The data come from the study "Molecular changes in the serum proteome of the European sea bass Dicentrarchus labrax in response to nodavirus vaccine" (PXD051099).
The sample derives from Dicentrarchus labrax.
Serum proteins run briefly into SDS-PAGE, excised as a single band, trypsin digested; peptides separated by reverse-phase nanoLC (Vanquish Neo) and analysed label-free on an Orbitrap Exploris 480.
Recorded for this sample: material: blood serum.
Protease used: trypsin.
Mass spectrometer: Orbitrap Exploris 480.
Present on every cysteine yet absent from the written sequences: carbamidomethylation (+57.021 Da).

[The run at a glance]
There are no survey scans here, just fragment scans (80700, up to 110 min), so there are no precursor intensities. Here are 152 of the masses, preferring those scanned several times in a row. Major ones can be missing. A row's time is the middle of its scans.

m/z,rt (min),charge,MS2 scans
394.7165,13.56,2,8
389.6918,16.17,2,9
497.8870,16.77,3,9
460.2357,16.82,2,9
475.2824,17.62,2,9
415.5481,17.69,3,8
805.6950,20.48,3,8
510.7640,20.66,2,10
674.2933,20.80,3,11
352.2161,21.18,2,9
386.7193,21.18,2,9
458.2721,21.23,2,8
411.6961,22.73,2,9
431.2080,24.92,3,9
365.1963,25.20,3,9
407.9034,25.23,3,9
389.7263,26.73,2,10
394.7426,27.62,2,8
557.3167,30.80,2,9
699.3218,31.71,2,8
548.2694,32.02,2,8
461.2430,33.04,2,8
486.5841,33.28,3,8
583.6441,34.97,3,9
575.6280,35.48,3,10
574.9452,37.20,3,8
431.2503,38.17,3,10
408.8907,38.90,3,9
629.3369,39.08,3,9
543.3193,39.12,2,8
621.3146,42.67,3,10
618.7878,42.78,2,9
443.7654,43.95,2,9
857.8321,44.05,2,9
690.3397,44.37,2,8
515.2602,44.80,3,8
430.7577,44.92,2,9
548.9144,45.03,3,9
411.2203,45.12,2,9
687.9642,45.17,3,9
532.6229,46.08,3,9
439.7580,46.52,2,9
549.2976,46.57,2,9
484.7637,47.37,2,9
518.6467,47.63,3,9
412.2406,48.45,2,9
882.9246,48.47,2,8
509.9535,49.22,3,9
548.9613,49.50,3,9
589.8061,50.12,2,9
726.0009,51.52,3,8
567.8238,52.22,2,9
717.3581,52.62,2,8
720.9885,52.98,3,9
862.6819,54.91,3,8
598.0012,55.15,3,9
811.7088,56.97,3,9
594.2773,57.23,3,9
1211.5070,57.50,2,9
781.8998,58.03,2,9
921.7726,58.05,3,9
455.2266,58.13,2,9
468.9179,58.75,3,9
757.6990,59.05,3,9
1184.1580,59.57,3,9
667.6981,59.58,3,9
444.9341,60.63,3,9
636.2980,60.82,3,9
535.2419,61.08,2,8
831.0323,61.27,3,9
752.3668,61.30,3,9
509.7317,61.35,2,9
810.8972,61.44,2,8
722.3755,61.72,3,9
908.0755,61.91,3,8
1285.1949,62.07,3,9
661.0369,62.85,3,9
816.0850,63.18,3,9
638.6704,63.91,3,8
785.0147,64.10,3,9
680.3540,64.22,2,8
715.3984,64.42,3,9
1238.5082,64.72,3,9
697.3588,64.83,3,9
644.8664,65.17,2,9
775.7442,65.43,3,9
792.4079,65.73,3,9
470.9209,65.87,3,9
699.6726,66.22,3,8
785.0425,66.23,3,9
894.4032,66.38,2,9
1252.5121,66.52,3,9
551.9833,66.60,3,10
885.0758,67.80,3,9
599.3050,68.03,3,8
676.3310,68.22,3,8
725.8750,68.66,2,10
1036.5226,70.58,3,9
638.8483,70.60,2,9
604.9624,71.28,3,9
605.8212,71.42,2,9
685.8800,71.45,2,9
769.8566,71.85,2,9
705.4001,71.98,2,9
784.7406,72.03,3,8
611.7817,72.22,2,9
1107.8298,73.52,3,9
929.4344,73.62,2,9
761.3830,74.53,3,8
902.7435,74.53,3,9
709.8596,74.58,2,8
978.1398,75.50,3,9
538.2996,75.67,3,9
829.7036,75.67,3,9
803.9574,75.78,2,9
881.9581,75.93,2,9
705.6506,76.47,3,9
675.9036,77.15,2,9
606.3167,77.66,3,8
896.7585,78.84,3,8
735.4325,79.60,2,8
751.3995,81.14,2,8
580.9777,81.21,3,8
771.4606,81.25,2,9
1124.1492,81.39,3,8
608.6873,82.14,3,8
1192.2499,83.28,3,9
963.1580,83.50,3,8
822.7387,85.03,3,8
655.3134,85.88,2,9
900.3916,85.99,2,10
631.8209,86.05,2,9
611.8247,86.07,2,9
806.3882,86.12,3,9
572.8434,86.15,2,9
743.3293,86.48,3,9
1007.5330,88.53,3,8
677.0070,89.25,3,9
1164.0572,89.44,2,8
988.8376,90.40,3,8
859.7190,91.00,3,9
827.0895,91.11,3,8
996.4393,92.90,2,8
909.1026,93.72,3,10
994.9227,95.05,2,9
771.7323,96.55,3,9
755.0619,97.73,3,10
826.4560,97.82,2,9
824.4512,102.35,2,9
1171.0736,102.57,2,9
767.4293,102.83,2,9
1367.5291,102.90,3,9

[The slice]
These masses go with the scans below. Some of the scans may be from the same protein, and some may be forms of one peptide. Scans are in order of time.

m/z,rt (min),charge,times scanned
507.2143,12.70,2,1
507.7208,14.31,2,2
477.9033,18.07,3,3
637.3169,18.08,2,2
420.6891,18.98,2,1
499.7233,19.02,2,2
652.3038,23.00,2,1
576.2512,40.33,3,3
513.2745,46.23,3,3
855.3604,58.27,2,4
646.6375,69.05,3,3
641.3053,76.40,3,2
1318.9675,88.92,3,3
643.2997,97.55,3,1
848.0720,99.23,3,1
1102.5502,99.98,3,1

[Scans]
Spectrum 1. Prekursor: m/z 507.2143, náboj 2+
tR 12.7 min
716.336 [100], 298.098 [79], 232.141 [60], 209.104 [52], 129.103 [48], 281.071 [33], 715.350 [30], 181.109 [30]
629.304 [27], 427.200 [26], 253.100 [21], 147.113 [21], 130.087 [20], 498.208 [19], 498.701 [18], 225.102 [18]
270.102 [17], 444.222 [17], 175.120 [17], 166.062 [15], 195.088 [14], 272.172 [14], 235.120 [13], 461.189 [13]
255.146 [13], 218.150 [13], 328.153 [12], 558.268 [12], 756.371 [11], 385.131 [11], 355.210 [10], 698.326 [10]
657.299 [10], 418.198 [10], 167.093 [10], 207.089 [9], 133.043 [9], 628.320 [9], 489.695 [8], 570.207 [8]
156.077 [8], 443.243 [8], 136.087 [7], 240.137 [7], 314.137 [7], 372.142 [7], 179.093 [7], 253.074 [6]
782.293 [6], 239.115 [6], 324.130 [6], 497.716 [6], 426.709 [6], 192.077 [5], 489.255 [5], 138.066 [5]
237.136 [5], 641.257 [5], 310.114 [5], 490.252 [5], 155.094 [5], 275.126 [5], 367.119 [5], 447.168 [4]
First choice: CHSANPN(+0.98)GR (very high, 99%)
Marked peaks:
a1 133.043
y1 175.120
int(HS-H2O) 207.089
int(HS) 225.102
y2 232.141
a2 270.102
b2 298.098
b3-H2O 367.119
b3 385.131
y8-H2O++ 418.198
y8++ 427.200
y4 444.222
p-H2O++ 498.208
p-NH3++ 498.701
y5 558.268
b5 570.207
y6 629.304
y7-H2O 698.326
y7 716.336
b7 782.293

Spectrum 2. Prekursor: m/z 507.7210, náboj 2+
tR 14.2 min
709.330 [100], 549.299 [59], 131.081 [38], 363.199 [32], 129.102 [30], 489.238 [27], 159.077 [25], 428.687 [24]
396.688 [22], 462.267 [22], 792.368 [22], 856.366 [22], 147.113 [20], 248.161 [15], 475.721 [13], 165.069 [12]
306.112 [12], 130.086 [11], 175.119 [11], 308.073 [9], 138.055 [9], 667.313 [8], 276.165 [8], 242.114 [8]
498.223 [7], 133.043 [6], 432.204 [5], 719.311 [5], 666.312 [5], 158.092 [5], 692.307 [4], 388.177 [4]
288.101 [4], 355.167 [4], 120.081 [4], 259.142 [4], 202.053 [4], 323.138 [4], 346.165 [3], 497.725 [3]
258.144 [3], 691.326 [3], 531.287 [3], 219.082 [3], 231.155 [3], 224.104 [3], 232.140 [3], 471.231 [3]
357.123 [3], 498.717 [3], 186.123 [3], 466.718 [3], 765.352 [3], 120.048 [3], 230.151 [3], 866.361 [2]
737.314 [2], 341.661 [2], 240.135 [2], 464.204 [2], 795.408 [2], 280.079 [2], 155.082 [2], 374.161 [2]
First choice: SAM(+15.99)CSVSTR (very high, 99%)
Marked peaks:
a2 131.081
immonium C(cam) 133.043
y1-NH3 158.092
b2 159.077
y1 175.119
int(AM(+15.99)) 219.082
b3-CH4SO 242.114
y2-NH3 259.142
y2 276.165
int(M(+15.99)C-CO) 280.079
b3-H2O 288.101
b3 306.112
int(M(+15.99)C) 308.073
y6++ 355.167
y3 363.199
y7-CH4SO++ 396.688
y7++ 428.687
y8-CH4SO++ 432.204
y4 462.267
y8++ 464.204
p-CH4SO++ 475.721
p-H2O++ 498.717
y5-H2O 531.287
y5 549.299
y6-H2O 691.326
y6-NH3 692.307
y6 709.330
y7-CH4SO 792.368
y7 856.366

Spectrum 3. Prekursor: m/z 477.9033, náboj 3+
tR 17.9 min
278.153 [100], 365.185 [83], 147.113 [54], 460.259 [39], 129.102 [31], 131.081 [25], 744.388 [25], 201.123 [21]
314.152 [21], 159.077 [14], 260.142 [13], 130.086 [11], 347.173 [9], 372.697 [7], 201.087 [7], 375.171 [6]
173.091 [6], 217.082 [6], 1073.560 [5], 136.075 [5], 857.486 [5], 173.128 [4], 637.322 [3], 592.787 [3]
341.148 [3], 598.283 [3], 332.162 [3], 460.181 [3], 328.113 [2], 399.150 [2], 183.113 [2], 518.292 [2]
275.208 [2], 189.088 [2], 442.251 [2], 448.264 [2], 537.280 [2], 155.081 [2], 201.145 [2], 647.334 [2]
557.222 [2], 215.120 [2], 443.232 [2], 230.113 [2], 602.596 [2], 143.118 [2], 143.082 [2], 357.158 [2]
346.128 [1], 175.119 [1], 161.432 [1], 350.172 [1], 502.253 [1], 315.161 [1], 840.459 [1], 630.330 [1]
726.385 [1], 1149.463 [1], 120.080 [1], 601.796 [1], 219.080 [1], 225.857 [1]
First choice: SAAESELPENEKK (very high, 99%)
Marked peaks:
y1-H2O 129.102
y1-NH3 130.086
a2 131.081
y1 147.113
b2 159.077
b3 230.113
y2 275.208
y5-H2O++ 315.161
b4-H2O 341.148
y6++ 372.697
y4 518.292
y9++ 537.280
b6-H2O 557.222
y10-H2O++ 592.787
int(PENEK) 598.283
y10++ 601.796
y11++ 637.322
y5 647.334
y6-H2O 726.385
y6 744.388
y7-NH3 840.459
y7 857.486
y9 1073.560

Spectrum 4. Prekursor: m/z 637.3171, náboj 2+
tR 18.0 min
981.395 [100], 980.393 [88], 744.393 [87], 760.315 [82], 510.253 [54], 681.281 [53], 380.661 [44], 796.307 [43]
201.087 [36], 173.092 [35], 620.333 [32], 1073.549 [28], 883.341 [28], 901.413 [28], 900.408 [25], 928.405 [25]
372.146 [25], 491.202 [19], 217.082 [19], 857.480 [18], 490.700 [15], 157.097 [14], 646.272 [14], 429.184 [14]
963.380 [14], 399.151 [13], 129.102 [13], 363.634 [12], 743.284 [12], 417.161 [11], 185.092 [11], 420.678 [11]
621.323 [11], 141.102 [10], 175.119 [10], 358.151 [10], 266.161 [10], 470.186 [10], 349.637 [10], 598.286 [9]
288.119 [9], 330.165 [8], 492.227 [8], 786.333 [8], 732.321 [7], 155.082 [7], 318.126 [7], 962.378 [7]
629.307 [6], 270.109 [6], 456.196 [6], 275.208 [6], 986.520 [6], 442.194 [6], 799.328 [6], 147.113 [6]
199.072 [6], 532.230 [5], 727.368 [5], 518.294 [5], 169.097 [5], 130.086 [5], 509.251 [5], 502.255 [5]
Against scan 3, the neutral mass is about 158.07 Da lighter. Shared peaks include scan 3's y1, y2, y4, y6, y7 and y9.
First choice: AESELPENEKK (very high, 99%)
Marked peaks:
y1-H2O 129.102
y1-NH3 130.086
y1 147.113
a2 173.092
b2 201.087
b3-H2O 270.109
y2 275.208
b3 288.119
int(SEL) 330.165
b4-H2O 399.151
b4 417.161
int(PENE) 470.186
y4 518.294
int(PENEK) 598.286
y6-NH3 727.368
y6 744.393
y7 857.480
y8 986.520
y9 1073.549

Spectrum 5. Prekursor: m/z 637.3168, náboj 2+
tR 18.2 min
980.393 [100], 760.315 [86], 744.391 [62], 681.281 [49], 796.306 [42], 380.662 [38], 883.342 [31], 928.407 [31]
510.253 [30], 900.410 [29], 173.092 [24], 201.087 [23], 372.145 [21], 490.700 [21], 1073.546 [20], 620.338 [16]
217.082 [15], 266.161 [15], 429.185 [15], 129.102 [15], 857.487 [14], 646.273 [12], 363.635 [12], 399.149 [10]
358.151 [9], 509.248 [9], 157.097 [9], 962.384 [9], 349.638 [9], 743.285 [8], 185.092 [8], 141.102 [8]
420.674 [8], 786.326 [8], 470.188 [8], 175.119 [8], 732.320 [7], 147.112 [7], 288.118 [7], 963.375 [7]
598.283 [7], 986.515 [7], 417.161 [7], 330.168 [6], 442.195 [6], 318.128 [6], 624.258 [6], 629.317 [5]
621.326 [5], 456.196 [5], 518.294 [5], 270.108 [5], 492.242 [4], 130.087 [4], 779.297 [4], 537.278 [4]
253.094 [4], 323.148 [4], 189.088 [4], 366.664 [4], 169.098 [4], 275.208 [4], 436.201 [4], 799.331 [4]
The same precursor as scan 4 and at about the same time. Shared peaks include that scan's b3, b4, y1, y2, y4, y6, y8 and y9.
First choice: AESELPENEKK (very high, 99%)
Marked peaks:
y1-H2O 129.102
y1-NH3 130.087
y1 147.112
a2 173.092
b2 201.087
b3-H2O 270.108
y2 275.208
b3 288.118
int(SEL) 330.168
b4-H2O 399.149
b4 417.161
int(PENE) 470.188
y4 518.294
y9++ 537.278
int(PENEK) 598.283
y5-H2O 629.317
y6 744.391
y8 986.515
y9 1073.546

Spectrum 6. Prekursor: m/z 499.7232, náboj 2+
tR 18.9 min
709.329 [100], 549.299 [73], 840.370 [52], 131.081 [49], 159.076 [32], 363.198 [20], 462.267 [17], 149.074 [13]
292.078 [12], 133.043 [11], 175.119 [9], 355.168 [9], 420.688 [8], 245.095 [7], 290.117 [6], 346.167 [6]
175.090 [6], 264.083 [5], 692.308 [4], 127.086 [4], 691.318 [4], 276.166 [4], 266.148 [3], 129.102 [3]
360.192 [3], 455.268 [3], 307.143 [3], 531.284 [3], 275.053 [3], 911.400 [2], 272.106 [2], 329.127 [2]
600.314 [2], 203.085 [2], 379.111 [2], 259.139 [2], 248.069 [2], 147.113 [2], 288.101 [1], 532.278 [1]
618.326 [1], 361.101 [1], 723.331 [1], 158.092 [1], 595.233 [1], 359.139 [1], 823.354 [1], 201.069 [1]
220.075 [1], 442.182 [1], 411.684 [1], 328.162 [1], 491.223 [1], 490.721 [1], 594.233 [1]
Against scan 2, this peptide measures about 16.00 Da lighter. Recurring here: that scan's b2, y1, y2, y3, y4, y5, y6 and y6++. Moved by the same mass, divided by the ion's charge: scan 2's b3 to 290.117, y7 to 840.370, y7++ to 420.688.
First choice: SAMCSVSTR (very high, 99%)
Marked peaks:
a2 131.081
immonium C(cam) 133.043
y1-NH3 158.092
b2 159.076
int(AM-CO) 175.090
y1 175.119
int(AM) 203.085
int(CS-CO) 220.075
int(CS) 248.069
y2-NH3 259.139
int(MC-CO) 264.083
y5-H2O++ 266.148
b3-H2O 272.106
y2 276.166
b3 290.117
int(MC) 292.078
y6++ 355.168
int(MCS-H2O) 361.101
y3 363.198
int(MCS) 379.111
y7-H2O++ 411.684
y7++ 420.688
y4 462.267
p-H2O++ 490.721
p-H2O++ isotope 491.223
y5-H2O 531.284
y5 549.299
y6-H2O 691.318
y6-NH3 692.308
y6 709.329
y7 840.370
y8 911.400

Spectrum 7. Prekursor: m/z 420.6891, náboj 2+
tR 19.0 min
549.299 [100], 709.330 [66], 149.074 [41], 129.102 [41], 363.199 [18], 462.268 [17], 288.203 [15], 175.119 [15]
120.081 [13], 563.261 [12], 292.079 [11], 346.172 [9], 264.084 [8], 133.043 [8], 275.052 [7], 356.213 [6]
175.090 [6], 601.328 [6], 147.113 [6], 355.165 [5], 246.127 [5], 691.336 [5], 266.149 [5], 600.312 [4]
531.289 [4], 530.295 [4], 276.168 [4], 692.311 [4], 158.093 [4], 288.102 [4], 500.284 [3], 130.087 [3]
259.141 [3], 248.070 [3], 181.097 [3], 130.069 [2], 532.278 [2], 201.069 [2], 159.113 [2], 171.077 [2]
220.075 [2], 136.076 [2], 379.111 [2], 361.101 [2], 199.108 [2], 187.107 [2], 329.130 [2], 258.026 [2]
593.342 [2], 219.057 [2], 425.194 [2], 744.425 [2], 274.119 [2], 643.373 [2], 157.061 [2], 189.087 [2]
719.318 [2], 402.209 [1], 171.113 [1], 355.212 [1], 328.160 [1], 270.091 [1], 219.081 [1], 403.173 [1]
Relative to scan 6, the neutral mass is about 158.07 Da lighter. Shared peaks include scan 6's y1, y2, y3, y4, y5, y6 and y6++.
First choice: MCSVSTR (very high, 99%)
Marked peaks:
immonium C(cam) 133.043
y1-NH3 158.093
int(SV-CO) 159.113
int(ST-H2O) 171.077
y1 175.119
int(SV) 187.107
int(ST) 189.087
int(CS-CO) 220.075
int(CS) 248.070
y2-NH3 259.141
a2 264.084
y5-H2O++ 266.149
y2 276.168
b2 292.079
y3-NH3 346.172
y6++ 355.165
b3-H2O 361.101
y3 363.199
b3 379.111
y4 462.268
y5-H2O 531.289
y5-NH3 532.278
y5 549.299
y6-NH3 692.311
y6 709.330

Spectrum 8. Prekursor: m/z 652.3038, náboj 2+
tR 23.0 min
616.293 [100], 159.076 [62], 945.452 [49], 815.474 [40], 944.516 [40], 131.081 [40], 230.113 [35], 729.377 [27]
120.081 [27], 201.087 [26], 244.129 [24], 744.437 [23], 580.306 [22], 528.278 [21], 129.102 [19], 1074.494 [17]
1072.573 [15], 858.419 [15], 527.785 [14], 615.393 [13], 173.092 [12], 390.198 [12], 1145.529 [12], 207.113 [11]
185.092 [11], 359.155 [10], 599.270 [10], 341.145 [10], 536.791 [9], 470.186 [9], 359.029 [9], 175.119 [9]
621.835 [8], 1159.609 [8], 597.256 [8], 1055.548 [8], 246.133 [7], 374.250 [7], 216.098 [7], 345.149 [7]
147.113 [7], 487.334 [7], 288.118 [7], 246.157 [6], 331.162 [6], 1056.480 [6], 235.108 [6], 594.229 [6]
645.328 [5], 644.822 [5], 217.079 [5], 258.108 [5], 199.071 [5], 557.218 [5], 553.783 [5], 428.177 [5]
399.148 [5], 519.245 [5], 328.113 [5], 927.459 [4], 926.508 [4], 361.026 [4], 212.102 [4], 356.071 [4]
Relative to scan 3, this peptide measures about 128.10 Da lighter. Recurring here: that scan's b2, b3 and y1. Moved by the same mass: scan 3's y4 to 390.198 (y3 here), y5 to 519.245 (y4 here), y6 to 616.293 (y5 here), y7 to 729.377 (y6 here), y9 to 945.452 (y8 here).
First choice: SAAESELPENEK (very high, 99%)
Marked peaks:
y1-H2O 129.102
a2 131.081
y1 147.113
b2 159.076
int(AE-CO) 173.092
int(AE) 201.087
b3-H2O 212.102
b3 230.113
int(AES) 288.118
a4 331.162
b4-H2O 341.145
b4 359.155
y3 390.198
b5-H2O 428.177
int(PENE) 470.186
y4 519.245
b6-H2O 557.218
y5-NH3 599.270
y5 616.293
y6 729.377
y7 858.419
y8 945.452
y9-H2O 1056.480
y9 1074.494
y10 1145.529

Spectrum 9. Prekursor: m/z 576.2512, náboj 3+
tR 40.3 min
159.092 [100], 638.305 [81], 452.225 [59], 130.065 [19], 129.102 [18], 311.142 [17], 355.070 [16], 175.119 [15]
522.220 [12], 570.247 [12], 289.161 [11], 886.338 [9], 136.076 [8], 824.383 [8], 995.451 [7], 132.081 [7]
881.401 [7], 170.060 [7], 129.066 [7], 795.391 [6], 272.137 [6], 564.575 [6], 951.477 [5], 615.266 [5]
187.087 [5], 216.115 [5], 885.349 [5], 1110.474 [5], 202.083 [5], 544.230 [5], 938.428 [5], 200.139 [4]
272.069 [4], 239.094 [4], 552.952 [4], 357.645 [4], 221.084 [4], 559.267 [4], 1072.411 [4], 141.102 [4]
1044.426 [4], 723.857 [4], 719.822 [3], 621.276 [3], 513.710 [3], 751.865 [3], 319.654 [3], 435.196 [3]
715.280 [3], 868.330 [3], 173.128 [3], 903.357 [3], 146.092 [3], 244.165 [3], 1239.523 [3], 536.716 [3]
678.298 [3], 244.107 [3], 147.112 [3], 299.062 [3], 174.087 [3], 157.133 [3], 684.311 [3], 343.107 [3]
First choice: QCAKEDGGGWWYNR (very high, 99%)
Marked peaks:
immonium Y 136.076
immonium W 159.092
y1 175.119
int(AK) 200.139
int(GW-CO) 216.115
int(GW) 244.107
b2-NH3 272.069
y2-NH3 272.137
y2 289.161
y4-NH3++ 311.142
y4++ 319.654
b3-NH3 343.107
b6-H2O++ 357.645
y3-NH3 435.196
y3 452.225
b10-NH3++ 536.716
p-H2O+++ 570.247
y4-NH3 621.276
y4 638.305
y11++ 684.311
b6-NH3 715.280
y12++ 719.822
y5 824.383
y6 881.401
b9-H2O 885.349
b9-NH3 886.338
b9 903.357
y7 938.428
y8 995.451
b10-NH3 1072.411
y9 1110.474
y10 1239.523

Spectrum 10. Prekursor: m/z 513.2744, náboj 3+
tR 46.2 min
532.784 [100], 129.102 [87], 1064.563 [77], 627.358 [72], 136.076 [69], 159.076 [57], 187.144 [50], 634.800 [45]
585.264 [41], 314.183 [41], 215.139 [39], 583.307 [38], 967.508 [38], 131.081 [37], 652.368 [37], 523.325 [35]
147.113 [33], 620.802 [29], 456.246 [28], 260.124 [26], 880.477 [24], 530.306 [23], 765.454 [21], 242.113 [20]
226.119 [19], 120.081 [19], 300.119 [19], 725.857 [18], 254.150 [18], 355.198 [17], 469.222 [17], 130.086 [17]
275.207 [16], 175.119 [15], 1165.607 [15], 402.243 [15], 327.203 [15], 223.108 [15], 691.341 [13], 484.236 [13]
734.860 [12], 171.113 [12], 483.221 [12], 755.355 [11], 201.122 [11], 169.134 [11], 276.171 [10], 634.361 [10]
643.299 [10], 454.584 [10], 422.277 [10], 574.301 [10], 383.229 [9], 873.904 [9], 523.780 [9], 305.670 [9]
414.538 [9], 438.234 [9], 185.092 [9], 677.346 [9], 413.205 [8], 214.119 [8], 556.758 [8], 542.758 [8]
First choice: TGTLTPSDLETFKK (moderate, 75%)
Marked peaks:
immonium F 120.081
y1-H2O 129.102
y1-NH3 130.086
a2 131.081
y1 147.113
b2 159.076
int(PS) 185.092
int(TL-CO) 187.144
int(TL) 215.139
b3-H2O 242.113
b3 260.124
y2 275.207
int(FK) 276.171
int(PSD) 300.119
b4-H2O 355.198
y6++ 383.229
int(PSDL) 413.205
y3 422.277
b5-H2O 456.246
y4 523.325
y9-H2O++ 523.780
y9++ 532.784
y10-H2O++ 574.301
y10++ 583.307
y5-H2O 634.361
y5 652.368
b8-H2O 755.355
y6 765.454
y7 880.477
y8 967.508
y9 1064.563
y10 1165.607

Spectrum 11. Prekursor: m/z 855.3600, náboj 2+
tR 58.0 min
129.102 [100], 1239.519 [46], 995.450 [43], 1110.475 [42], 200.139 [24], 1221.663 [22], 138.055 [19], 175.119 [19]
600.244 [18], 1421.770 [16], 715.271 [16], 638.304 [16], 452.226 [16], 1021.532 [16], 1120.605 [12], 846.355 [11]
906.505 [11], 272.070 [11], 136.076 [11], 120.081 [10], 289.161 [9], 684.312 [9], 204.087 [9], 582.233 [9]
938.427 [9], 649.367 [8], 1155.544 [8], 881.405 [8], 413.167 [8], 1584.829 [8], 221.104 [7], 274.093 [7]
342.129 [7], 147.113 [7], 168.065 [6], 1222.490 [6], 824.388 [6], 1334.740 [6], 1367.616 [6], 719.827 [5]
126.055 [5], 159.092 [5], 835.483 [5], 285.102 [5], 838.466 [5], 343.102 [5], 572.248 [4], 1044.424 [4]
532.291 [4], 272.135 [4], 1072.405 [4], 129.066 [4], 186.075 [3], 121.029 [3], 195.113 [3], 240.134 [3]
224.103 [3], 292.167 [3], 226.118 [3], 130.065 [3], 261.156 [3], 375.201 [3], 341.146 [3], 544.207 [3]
Relative to scan 9, the neutral mass is about 17.03 Da lighter. Recurring here: scan 9's y5, y6, y7, y8, y9, y10, y11++ and y12++.
First choice: (-17.03)-QCAKEDGGGWWYNR (very high, 99%)
Marked peaks:
immonium Y 136.076
immonium W 159.092
y1 175.119
int(AK) 200.139
b2 272.070
y2-NH3 272.135
y2 289.161
y3 452.226
a5 572.248
b5-H2O 582.233
b5 600.244
y4 638.304
y11++ 684.312
b6 715.271
y12++ 719.827
y5 824.388
p-H2O++ 846.355
y6 881.405
y7 938.427
y8 995.450
a10 1044.424
b10 1072.405
y9 1110.475
y10-NH3 1222.490
y10 1239.519
y11 1367.616

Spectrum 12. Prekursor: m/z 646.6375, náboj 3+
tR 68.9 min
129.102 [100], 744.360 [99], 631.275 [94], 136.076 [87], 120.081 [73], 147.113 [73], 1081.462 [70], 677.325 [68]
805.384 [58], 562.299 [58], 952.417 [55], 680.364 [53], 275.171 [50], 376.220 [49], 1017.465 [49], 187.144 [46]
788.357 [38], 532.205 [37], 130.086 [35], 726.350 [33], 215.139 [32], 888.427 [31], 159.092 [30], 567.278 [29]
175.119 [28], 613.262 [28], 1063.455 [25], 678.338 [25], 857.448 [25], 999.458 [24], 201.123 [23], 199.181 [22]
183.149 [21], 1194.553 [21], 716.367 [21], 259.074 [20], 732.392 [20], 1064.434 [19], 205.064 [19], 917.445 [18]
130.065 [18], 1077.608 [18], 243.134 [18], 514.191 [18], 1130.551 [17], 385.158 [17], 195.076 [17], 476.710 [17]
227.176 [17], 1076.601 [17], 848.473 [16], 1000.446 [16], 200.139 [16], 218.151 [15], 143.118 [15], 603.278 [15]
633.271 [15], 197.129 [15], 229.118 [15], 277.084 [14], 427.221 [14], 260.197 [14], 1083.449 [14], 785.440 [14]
First choice: M(+15.99)GPTEVLIEM(+15.99)QDWTGAK (very high, 99%)
Marked peaks:
y1-H2O 129.102
y1-NH3 130.086
y1 147.113
immonium W 159.092
int(LI-CO) 199.181
y2-H2O 200.139
y2-NH3 201.123
b2 205.064
int(IE-CO) 215.139
y2 218.151
int(LI) 227.176
int(EV) 229.118
int(IE) 243.134
int(EM(+15.99)-H2O) 259.074
y3 275.171
int(EM(+15.99)) 277.084
y4 376.220
b4-H2O 385.158
int(PTEV) 427.221
y8++ 476.710
b5-H2O 514.191
b5 532.205
y5 562.299
b6-CH4SO 567.278
a6 603.278
b6-H2O 613.262
b6 631.275
y6 677.325
b7-CH4SO 680.364
a7 716.367
b7-H2O 726.350
b7 744.360
y7-NH3 788.357
y7 805.384
b8 857.448
y8-CH4SO 888.427
y8 952.417
y9-CH4SO 1017.465
y9-H2O 1063.455
y9-NH3 1064.434
y9 1081.462
y10-CH4SO 1130.551
y10 1194.553

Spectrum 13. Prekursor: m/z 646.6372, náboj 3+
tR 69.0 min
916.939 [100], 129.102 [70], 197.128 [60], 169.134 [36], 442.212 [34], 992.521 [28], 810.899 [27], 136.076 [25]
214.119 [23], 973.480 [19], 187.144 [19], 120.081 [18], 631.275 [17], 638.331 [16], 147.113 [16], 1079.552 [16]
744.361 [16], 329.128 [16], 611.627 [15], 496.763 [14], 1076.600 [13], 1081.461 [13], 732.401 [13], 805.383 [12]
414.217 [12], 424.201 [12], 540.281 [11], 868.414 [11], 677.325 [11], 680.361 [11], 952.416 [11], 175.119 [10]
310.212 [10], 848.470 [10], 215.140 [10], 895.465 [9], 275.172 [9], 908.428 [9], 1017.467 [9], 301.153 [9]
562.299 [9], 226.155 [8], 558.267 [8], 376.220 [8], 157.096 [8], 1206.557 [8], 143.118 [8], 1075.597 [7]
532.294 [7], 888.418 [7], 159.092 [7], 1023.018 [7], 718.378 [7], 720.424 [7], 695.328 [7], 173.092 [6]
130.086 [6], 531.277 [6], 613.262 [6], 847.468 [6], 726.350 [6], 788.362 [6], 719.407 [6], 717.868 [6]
Same precursor as scan 12 and at about the same time. Shared peaks include scan 12's y1, y3, y4, y5, y6, y7, y8 and y9.
First choice: M(+15.99)GPTEVLIEM(+15.99)QDWTGAK (very high, 99%)
Marked peaks:
y1-H2O 129.102
y1-NH3 130.086
y1 147.113
immonium W 159.092
y3 275.172
y4 376.220
y5 562.299
b6-H2O 613.262
b6 631.275
y6 677.325
b7-CH4SO 680.361
b7-H2O 726.350
b7 744.361
y7-NH3 788.362
y7 805.383
y8-CH4SO 888.418
y8 952.416
y9-CH4SO 1017.467
y9 1081.461

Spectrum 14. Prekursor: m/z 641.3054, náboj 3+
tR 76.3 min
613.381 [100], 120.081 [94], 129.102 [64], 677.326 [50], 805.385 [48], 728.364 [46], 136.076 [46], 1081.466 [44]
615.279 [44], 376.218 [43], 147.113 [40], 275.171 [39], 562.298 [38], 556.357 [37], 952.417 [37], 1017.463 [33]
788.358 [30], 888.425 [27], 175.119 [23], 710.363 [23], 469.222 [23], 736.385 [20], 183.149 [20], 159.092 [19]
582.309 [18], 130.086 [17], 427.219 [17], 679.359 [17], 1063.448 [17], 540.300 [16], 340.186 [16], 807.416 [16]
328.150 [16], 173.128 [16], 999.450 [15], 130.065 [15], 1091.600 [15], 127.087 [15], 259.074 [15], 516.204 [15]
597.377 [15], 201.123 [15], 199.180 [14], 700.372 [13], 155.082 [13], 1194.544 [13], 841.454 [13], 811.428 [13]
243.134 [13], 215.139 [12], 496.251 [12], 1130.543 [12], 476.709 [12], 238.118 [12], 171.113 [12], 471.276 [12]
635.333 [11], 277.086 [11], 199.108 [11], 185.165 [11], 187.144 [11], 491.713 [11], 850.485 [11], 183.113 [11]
Relative to scan 13, this peptide measures about 16.00 Da lighter. Recurring here: scan 13's y1, y3, y4, y5, y6, y7, y8 and y9. Moved by the same mass: scan 13's b6 to 615.279, b7 to 728.364.
First choice: MGPTEVLIEM(+15.99)QDWTGAK (very high, 99%)
Marked peaks:
y1-H2O 129.102
y1-NH3 130.086
y1 147.113
immonium W 159.092
y2-NH3 201.123
y3 275.171
int(PTE) 328.150
y4 376.218
int(PTEV) 427.219
y8++ 476.709
int(PTEVL) 540.300
y5 562.298
b6 615.279
y6 677.326
a7 700.372
b7 728.364
y7-NH3 788.358
y7 805.385
b8 841.454
y8-CH4SO 888.425
y8 952.417
y9-CH4SO 1017.463
y9-H2O 1063.448
y9 1081.466
y10-CH4SO 1130.543
y10 1194.544

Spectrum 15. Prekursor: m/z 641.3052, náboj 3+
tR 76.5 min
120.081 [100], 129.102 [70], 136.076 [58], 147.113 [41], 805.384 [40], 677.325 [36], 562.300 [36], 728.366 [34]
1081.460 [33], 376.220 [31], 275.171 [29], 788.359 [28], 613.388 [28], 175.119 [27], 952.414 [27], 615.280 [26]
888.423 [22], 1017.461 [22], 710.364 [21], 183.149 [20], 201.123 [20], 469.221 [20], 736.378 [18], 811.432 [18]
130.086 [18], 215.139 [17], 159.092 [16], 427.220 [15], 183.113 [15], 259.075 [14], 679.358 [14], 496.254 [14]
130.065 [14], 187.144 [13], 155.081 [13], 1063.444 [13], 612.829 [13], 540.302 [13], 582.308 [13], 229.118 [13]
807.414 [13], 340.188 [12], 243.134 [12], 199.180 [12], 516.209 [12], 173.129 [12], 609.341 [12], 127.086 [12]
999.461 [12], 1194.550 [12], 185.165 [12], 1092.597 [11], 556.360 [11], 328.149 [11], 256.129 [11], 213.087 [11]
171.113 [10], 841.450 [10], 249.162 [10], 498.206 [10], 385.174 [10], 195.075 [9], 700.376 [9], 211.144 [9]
Same precursor as scan 14 and at about the same time. Shared peaks include scan 14's y3, y4, y5, y6, y7, y8, y9 and y10.
First choice: MGPTEVLIEM(+15.99)QDWTGAK (very high, 99%)
Marked peaks:
y1-H2O 129.102
y1-NH3 130.086
y1 147.113
immonium W 159.092
y2-NH3 201.123
int(GPT) 256.129
y3 275.171
int(PTE) 328.149
y4 376.220
int(GPTE) 385.174
int(PTEV) 427.220
b5-H2O 498.206
b5 516.209
int(PTEVL) 540.302
y5 562.300
b6 615.280
y6 677.325
b7 728.366
y7-NH3 788.359
y7 805.384
b8 841.450
y8-CH4SO 888.423
y8 952.414
y9-CH4SO 1017.461
y9-H2O 1063.444
y9 1081.460
y10 1194.550

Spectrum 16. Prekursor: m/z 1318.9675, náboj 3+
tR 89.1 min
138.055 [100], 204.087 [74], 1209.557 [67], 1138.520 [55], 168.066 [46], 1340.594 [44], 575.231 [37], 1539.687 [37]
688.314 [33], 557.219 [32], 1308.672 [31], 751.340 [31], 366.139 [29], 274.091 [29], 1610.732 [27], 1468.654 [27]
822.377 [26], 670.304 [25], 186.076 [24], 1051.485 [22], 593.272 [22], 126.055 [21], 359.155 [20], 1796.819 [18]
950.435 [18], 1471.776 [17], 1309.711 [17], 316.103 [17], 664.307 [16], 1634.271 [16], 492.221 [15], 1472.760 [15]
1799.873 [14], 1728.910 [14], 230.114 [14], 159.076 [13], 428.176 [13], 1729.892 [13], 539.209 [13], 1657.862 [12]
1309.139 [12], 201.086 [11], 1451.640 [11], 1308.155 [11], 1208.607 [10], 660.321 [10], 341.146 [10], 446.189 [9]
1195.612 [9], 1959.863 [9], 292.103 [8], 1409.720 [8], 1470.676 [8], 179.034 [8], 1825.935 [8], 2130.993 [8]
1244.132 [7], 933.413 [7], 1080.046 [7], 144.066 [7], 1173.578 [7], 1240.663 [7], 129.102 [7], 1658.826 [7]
Against scan 8, this peptide measures about 2651.29 Da heavier. Shared peaks include that scan's b2, b3 and b4.
First choice: SAAESELPENEKKDALLGLYWAAQMASTQASATCNAK (very high, 99%)
Marked peaks:
y1-H2O 129.102
b2 159.076
int(AE) 201.086
b3 230.114
b4-H2O 341.146
b4 359.155
b5-H2O 428.176
b5 446.189
y4 492.221
b6-H2O 557.219
b6 575.231
y5 593.272
a7 660.321
y6 664.307
b7-H2O 670.304
b7 688.314
y7 751.340
y8 822.377
y9-NH3 933.413
y9 950.435
y10 1051.485
b20++ 1080.046
y11 1138.520
b22++ 1208.607
y12 1209.557
b23++ 1244.132
b24++ 1308.155
y13 1340.594
y14-NH3 1451.640
y14 1468.654
y15 1539.687
y16 1610.732
y17 1796.819
b17 1825.935
y18 1959.863

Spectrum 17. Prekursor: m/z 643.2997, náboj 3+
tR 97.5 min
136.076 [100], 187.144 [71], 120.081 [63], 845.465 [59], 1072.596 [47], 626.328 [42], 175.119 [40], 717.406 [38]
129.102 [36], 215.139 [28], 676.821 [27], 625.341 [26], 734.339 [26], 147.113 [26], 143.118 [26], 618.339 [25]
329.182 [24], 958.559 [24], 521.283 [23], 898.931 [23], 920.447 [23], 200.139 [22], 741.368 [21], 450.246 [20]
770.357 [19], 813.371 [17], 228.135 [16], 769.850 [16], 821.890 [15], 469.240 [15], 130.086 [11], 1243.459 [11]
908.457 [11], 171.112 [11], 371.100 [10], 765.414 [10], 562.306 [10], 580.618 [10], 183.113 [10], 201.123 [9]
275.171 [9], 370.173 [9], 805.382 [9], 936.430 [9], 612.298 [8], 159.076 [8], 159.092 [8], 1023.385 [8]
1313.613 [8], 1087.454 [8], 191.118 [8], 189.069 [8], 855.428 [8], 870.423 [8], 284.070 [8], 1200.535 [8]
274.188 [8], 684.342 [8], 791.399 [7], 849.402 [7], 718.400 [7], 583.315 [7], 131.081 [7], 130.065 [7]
First choice: MGPTEVLIEMQDWTGAK, carrying a sodium ion in place of a proton (+21.982 Da) at an undetermined site (low, 40%)
Marked peaks:
y1-H2O 129.102
y1-NH3 130.086
y1 147.113
immonium W 159.092
b2 189.069
y2-H2O 200.139
y2-NH3 201.123
y3 275.171
y5 562.306
y15+++ 580.618
y7 805.382
y14-NH3++ 813.371
y14++ 821.890
y15++ 870.423
y16++ 898.931
y8 936.430
y9 1087.454
y10 1200.535
y11 1313.613

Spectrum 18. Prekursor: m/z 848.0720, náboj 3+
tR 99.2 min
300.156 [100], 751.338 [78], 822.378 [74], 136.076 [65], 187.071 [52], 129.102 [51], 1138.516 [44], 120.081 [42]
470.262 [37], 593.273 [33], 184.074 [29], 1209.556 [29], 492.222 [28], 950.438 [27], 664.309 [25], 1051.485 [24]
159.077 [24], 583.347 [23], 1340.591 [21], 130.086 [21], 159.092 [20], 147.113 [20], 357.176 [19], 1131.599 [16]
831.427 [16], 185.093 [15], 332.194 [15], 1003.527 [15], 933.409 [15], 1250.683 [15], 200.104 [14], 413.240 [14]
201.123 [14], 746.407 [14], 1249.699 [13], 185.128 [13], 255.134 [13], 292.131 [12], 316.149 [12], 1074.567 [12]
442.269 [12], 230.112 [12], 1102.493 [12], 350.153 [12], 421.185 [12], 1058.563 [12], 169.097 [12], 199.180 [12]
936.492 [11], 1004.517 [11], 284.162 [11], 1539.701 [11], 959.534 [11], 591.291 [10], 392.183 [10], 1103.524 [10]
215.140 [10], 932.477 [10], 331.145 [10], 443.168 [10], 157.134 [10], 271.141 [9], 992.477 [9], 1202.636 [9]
Against scan 16, this peptide measures about 1412.69 Da lighter. The peaks in common include that scan's y7, y8, y9, y10, y11, y12, y13 and y15. Shifted by that mass: scan 16's b17 to 413.240 (b4 here).
First choice: DALLGLYWAAQMASTQASATCNAK (very high, 99%)
Marked peaks:
y1-H2O 129.102
y1-NH3 130.086
immonium Y 136.076
y1 147.113
int(AL-CO) 157.134
a2 159.077
immonium W 159.092
int(AL) 185.128
b2 187.071
int(AQ) 200.104
y2-NH3 201.123
int(TQ) 230.112
int(AAQ) 271.141
b3 300.156
int(AQM) 331.145
y3 332.194
int(YW) 350.153
b4 413.240
int(YWA) 421.185
a5 442.269
b5 470.262
y4 492.222
b6 583.347
y5 593.273
y6 664.309
b7 746.407
y7 751.338
y8 822.378
y9-NH3 933.409
y9 950.438
b9 1003.527
y10 1051.485
b10 1074.567
y11 1138.516
y12 1209.556
y13 1340.591
y15 1539.701

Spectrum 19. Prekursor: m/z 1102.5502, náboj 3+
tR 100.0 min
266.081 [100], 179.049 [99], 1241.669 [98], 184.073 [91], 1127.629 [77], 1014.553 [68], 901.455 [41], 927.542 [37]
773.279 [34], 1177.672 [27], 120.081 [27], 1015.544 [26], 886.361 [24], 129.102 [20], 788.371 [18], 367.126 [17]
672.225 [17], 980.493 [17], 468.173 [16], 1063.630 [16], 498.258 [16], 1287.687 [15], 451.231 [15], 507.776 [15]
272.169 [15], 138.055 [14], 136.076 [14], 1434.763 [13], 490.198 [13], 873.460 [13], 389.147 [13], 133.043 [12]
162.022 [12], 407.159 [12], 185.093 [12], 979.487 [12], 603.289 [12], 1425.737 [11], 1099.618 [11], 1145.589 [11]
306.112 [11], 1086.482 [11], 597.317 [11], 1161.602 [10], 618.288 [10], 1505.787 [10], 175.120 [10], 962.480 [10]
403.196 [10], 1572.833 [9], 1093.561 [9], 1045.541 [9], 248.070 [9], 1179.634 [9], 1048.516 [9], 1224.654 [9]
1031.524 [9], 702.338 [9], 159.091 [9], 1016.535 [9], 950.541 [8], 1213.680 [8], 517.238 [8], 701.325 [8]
First choice: GREM(+15.99)LGQLLLNPSFATNTFLSIITGM(+15.99)TTSC (very high, 99%)
Marked peaks:
immonium F 120.081
immonium C(cam) 133.043
y1 179.049
int(PS) 185.093
y2-H2O 248.070
y2 266.081
int(TGM(+15.99)) 306.112
y3 367.126
int(PSFA) 403.196
int(TGM(+15.99)T) 407.159
b8++ 451.231
y4 468.173
b4 490.198
b9++ 507.776
b5 603.289
int(PSFATN) 618.288
y6 672.225
y7 773.279
b7 788.371
a8 873.460
y8 886.361
b8 901.455
b9-CH4SO 950.541
b18++ 980.493
b9 1014.553
b19-NH3++ 1045.541
b10-CH4SO 1063.630
y10 1086.482
b10 1127.629
b21-NH3++ 1145.589
b11-CH4SO 1177.672
b11-NH3 1224.654
b11 1241.669
b13 1425.737
b14 1572.833

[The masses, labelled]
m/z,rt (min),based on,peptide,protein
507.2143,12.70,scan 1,CHSANPN(+0.98)GR,fgb
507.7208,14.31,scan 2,SAM(+15.99)CSVSTR,Protein LEG1 homolog (A0A8C4DM26)
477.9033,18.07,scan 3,SAAESELPENEKK,Protein LEG1 homolog (A0A8C4DM26)
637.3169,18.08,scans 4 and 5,AESELPENEKK,Protein LEG1 homolog (A0A8C4DM26)
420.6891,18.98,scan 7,MCSVSTR,Protein LEG1 homolog (A0A8C4DM26)
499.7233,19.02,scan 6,SAMCSVSTR,Protein LEG1 homolog (A0A8C4DM26)
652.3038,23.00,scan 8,SAAESELPENEK,Protein LEG1 homolog (A0A8C4DM26)
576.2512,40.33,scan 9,QCAKEDGGGWWYNR,fgb
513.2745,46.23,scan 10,TGTLTPSDLETFKK (uncertain),-
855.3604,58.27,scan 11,(-17.03)-QCAKEDGGGWWYNR,fgb
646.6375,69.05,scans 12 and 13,M(+15.99)GPTEVLIEM(+15.99)QDWTGAK,fgb
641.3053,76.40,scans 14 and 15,MGPTEVLIEM(+15.99)QDWTGAK,fgb
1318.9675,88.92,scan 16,SAAESELPENEKKDALLGLYWAAQMASTQASATCNAK,Protein LEG1 homolog (A0A8C4DM26)
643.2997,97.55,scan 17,MGPTEVLIEMQDWTGAK with a sodium ion in place of a proton (+21.982 Da) (unlocalised) (only a guess),"fgb, if the peptide is right"
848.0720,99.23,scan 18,DALLGLYWAAQMASTQASATCNAK,Protein LEG1 homolog (A0A8C4DM26)
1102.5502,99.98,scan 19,GREM(+15.99)LGQLLLNPSFATNTFLSIITGM(+15.99)TTSC,Protein LEG1 homolog (A0A8C4DM26)

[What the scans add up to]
- Scans 1, 9, 11, 12, 13, 14 and 15: 3 peptides of Fibrinogen beta chain (fgb, A0A8C4DSN1). These scans cover residues 337-353 and 425-447 of its 493 residues. Scan 17 may belong here too.
- Scans 2, 3, 4, 5, 6, 7, 8, 16, 18 and 19: 8 peptides of Protein LEG1 homolog (LOC127368597, A0A8C4DM26). These scans cover residues 196-232, 321-329 and 332-361 of its 361 residues.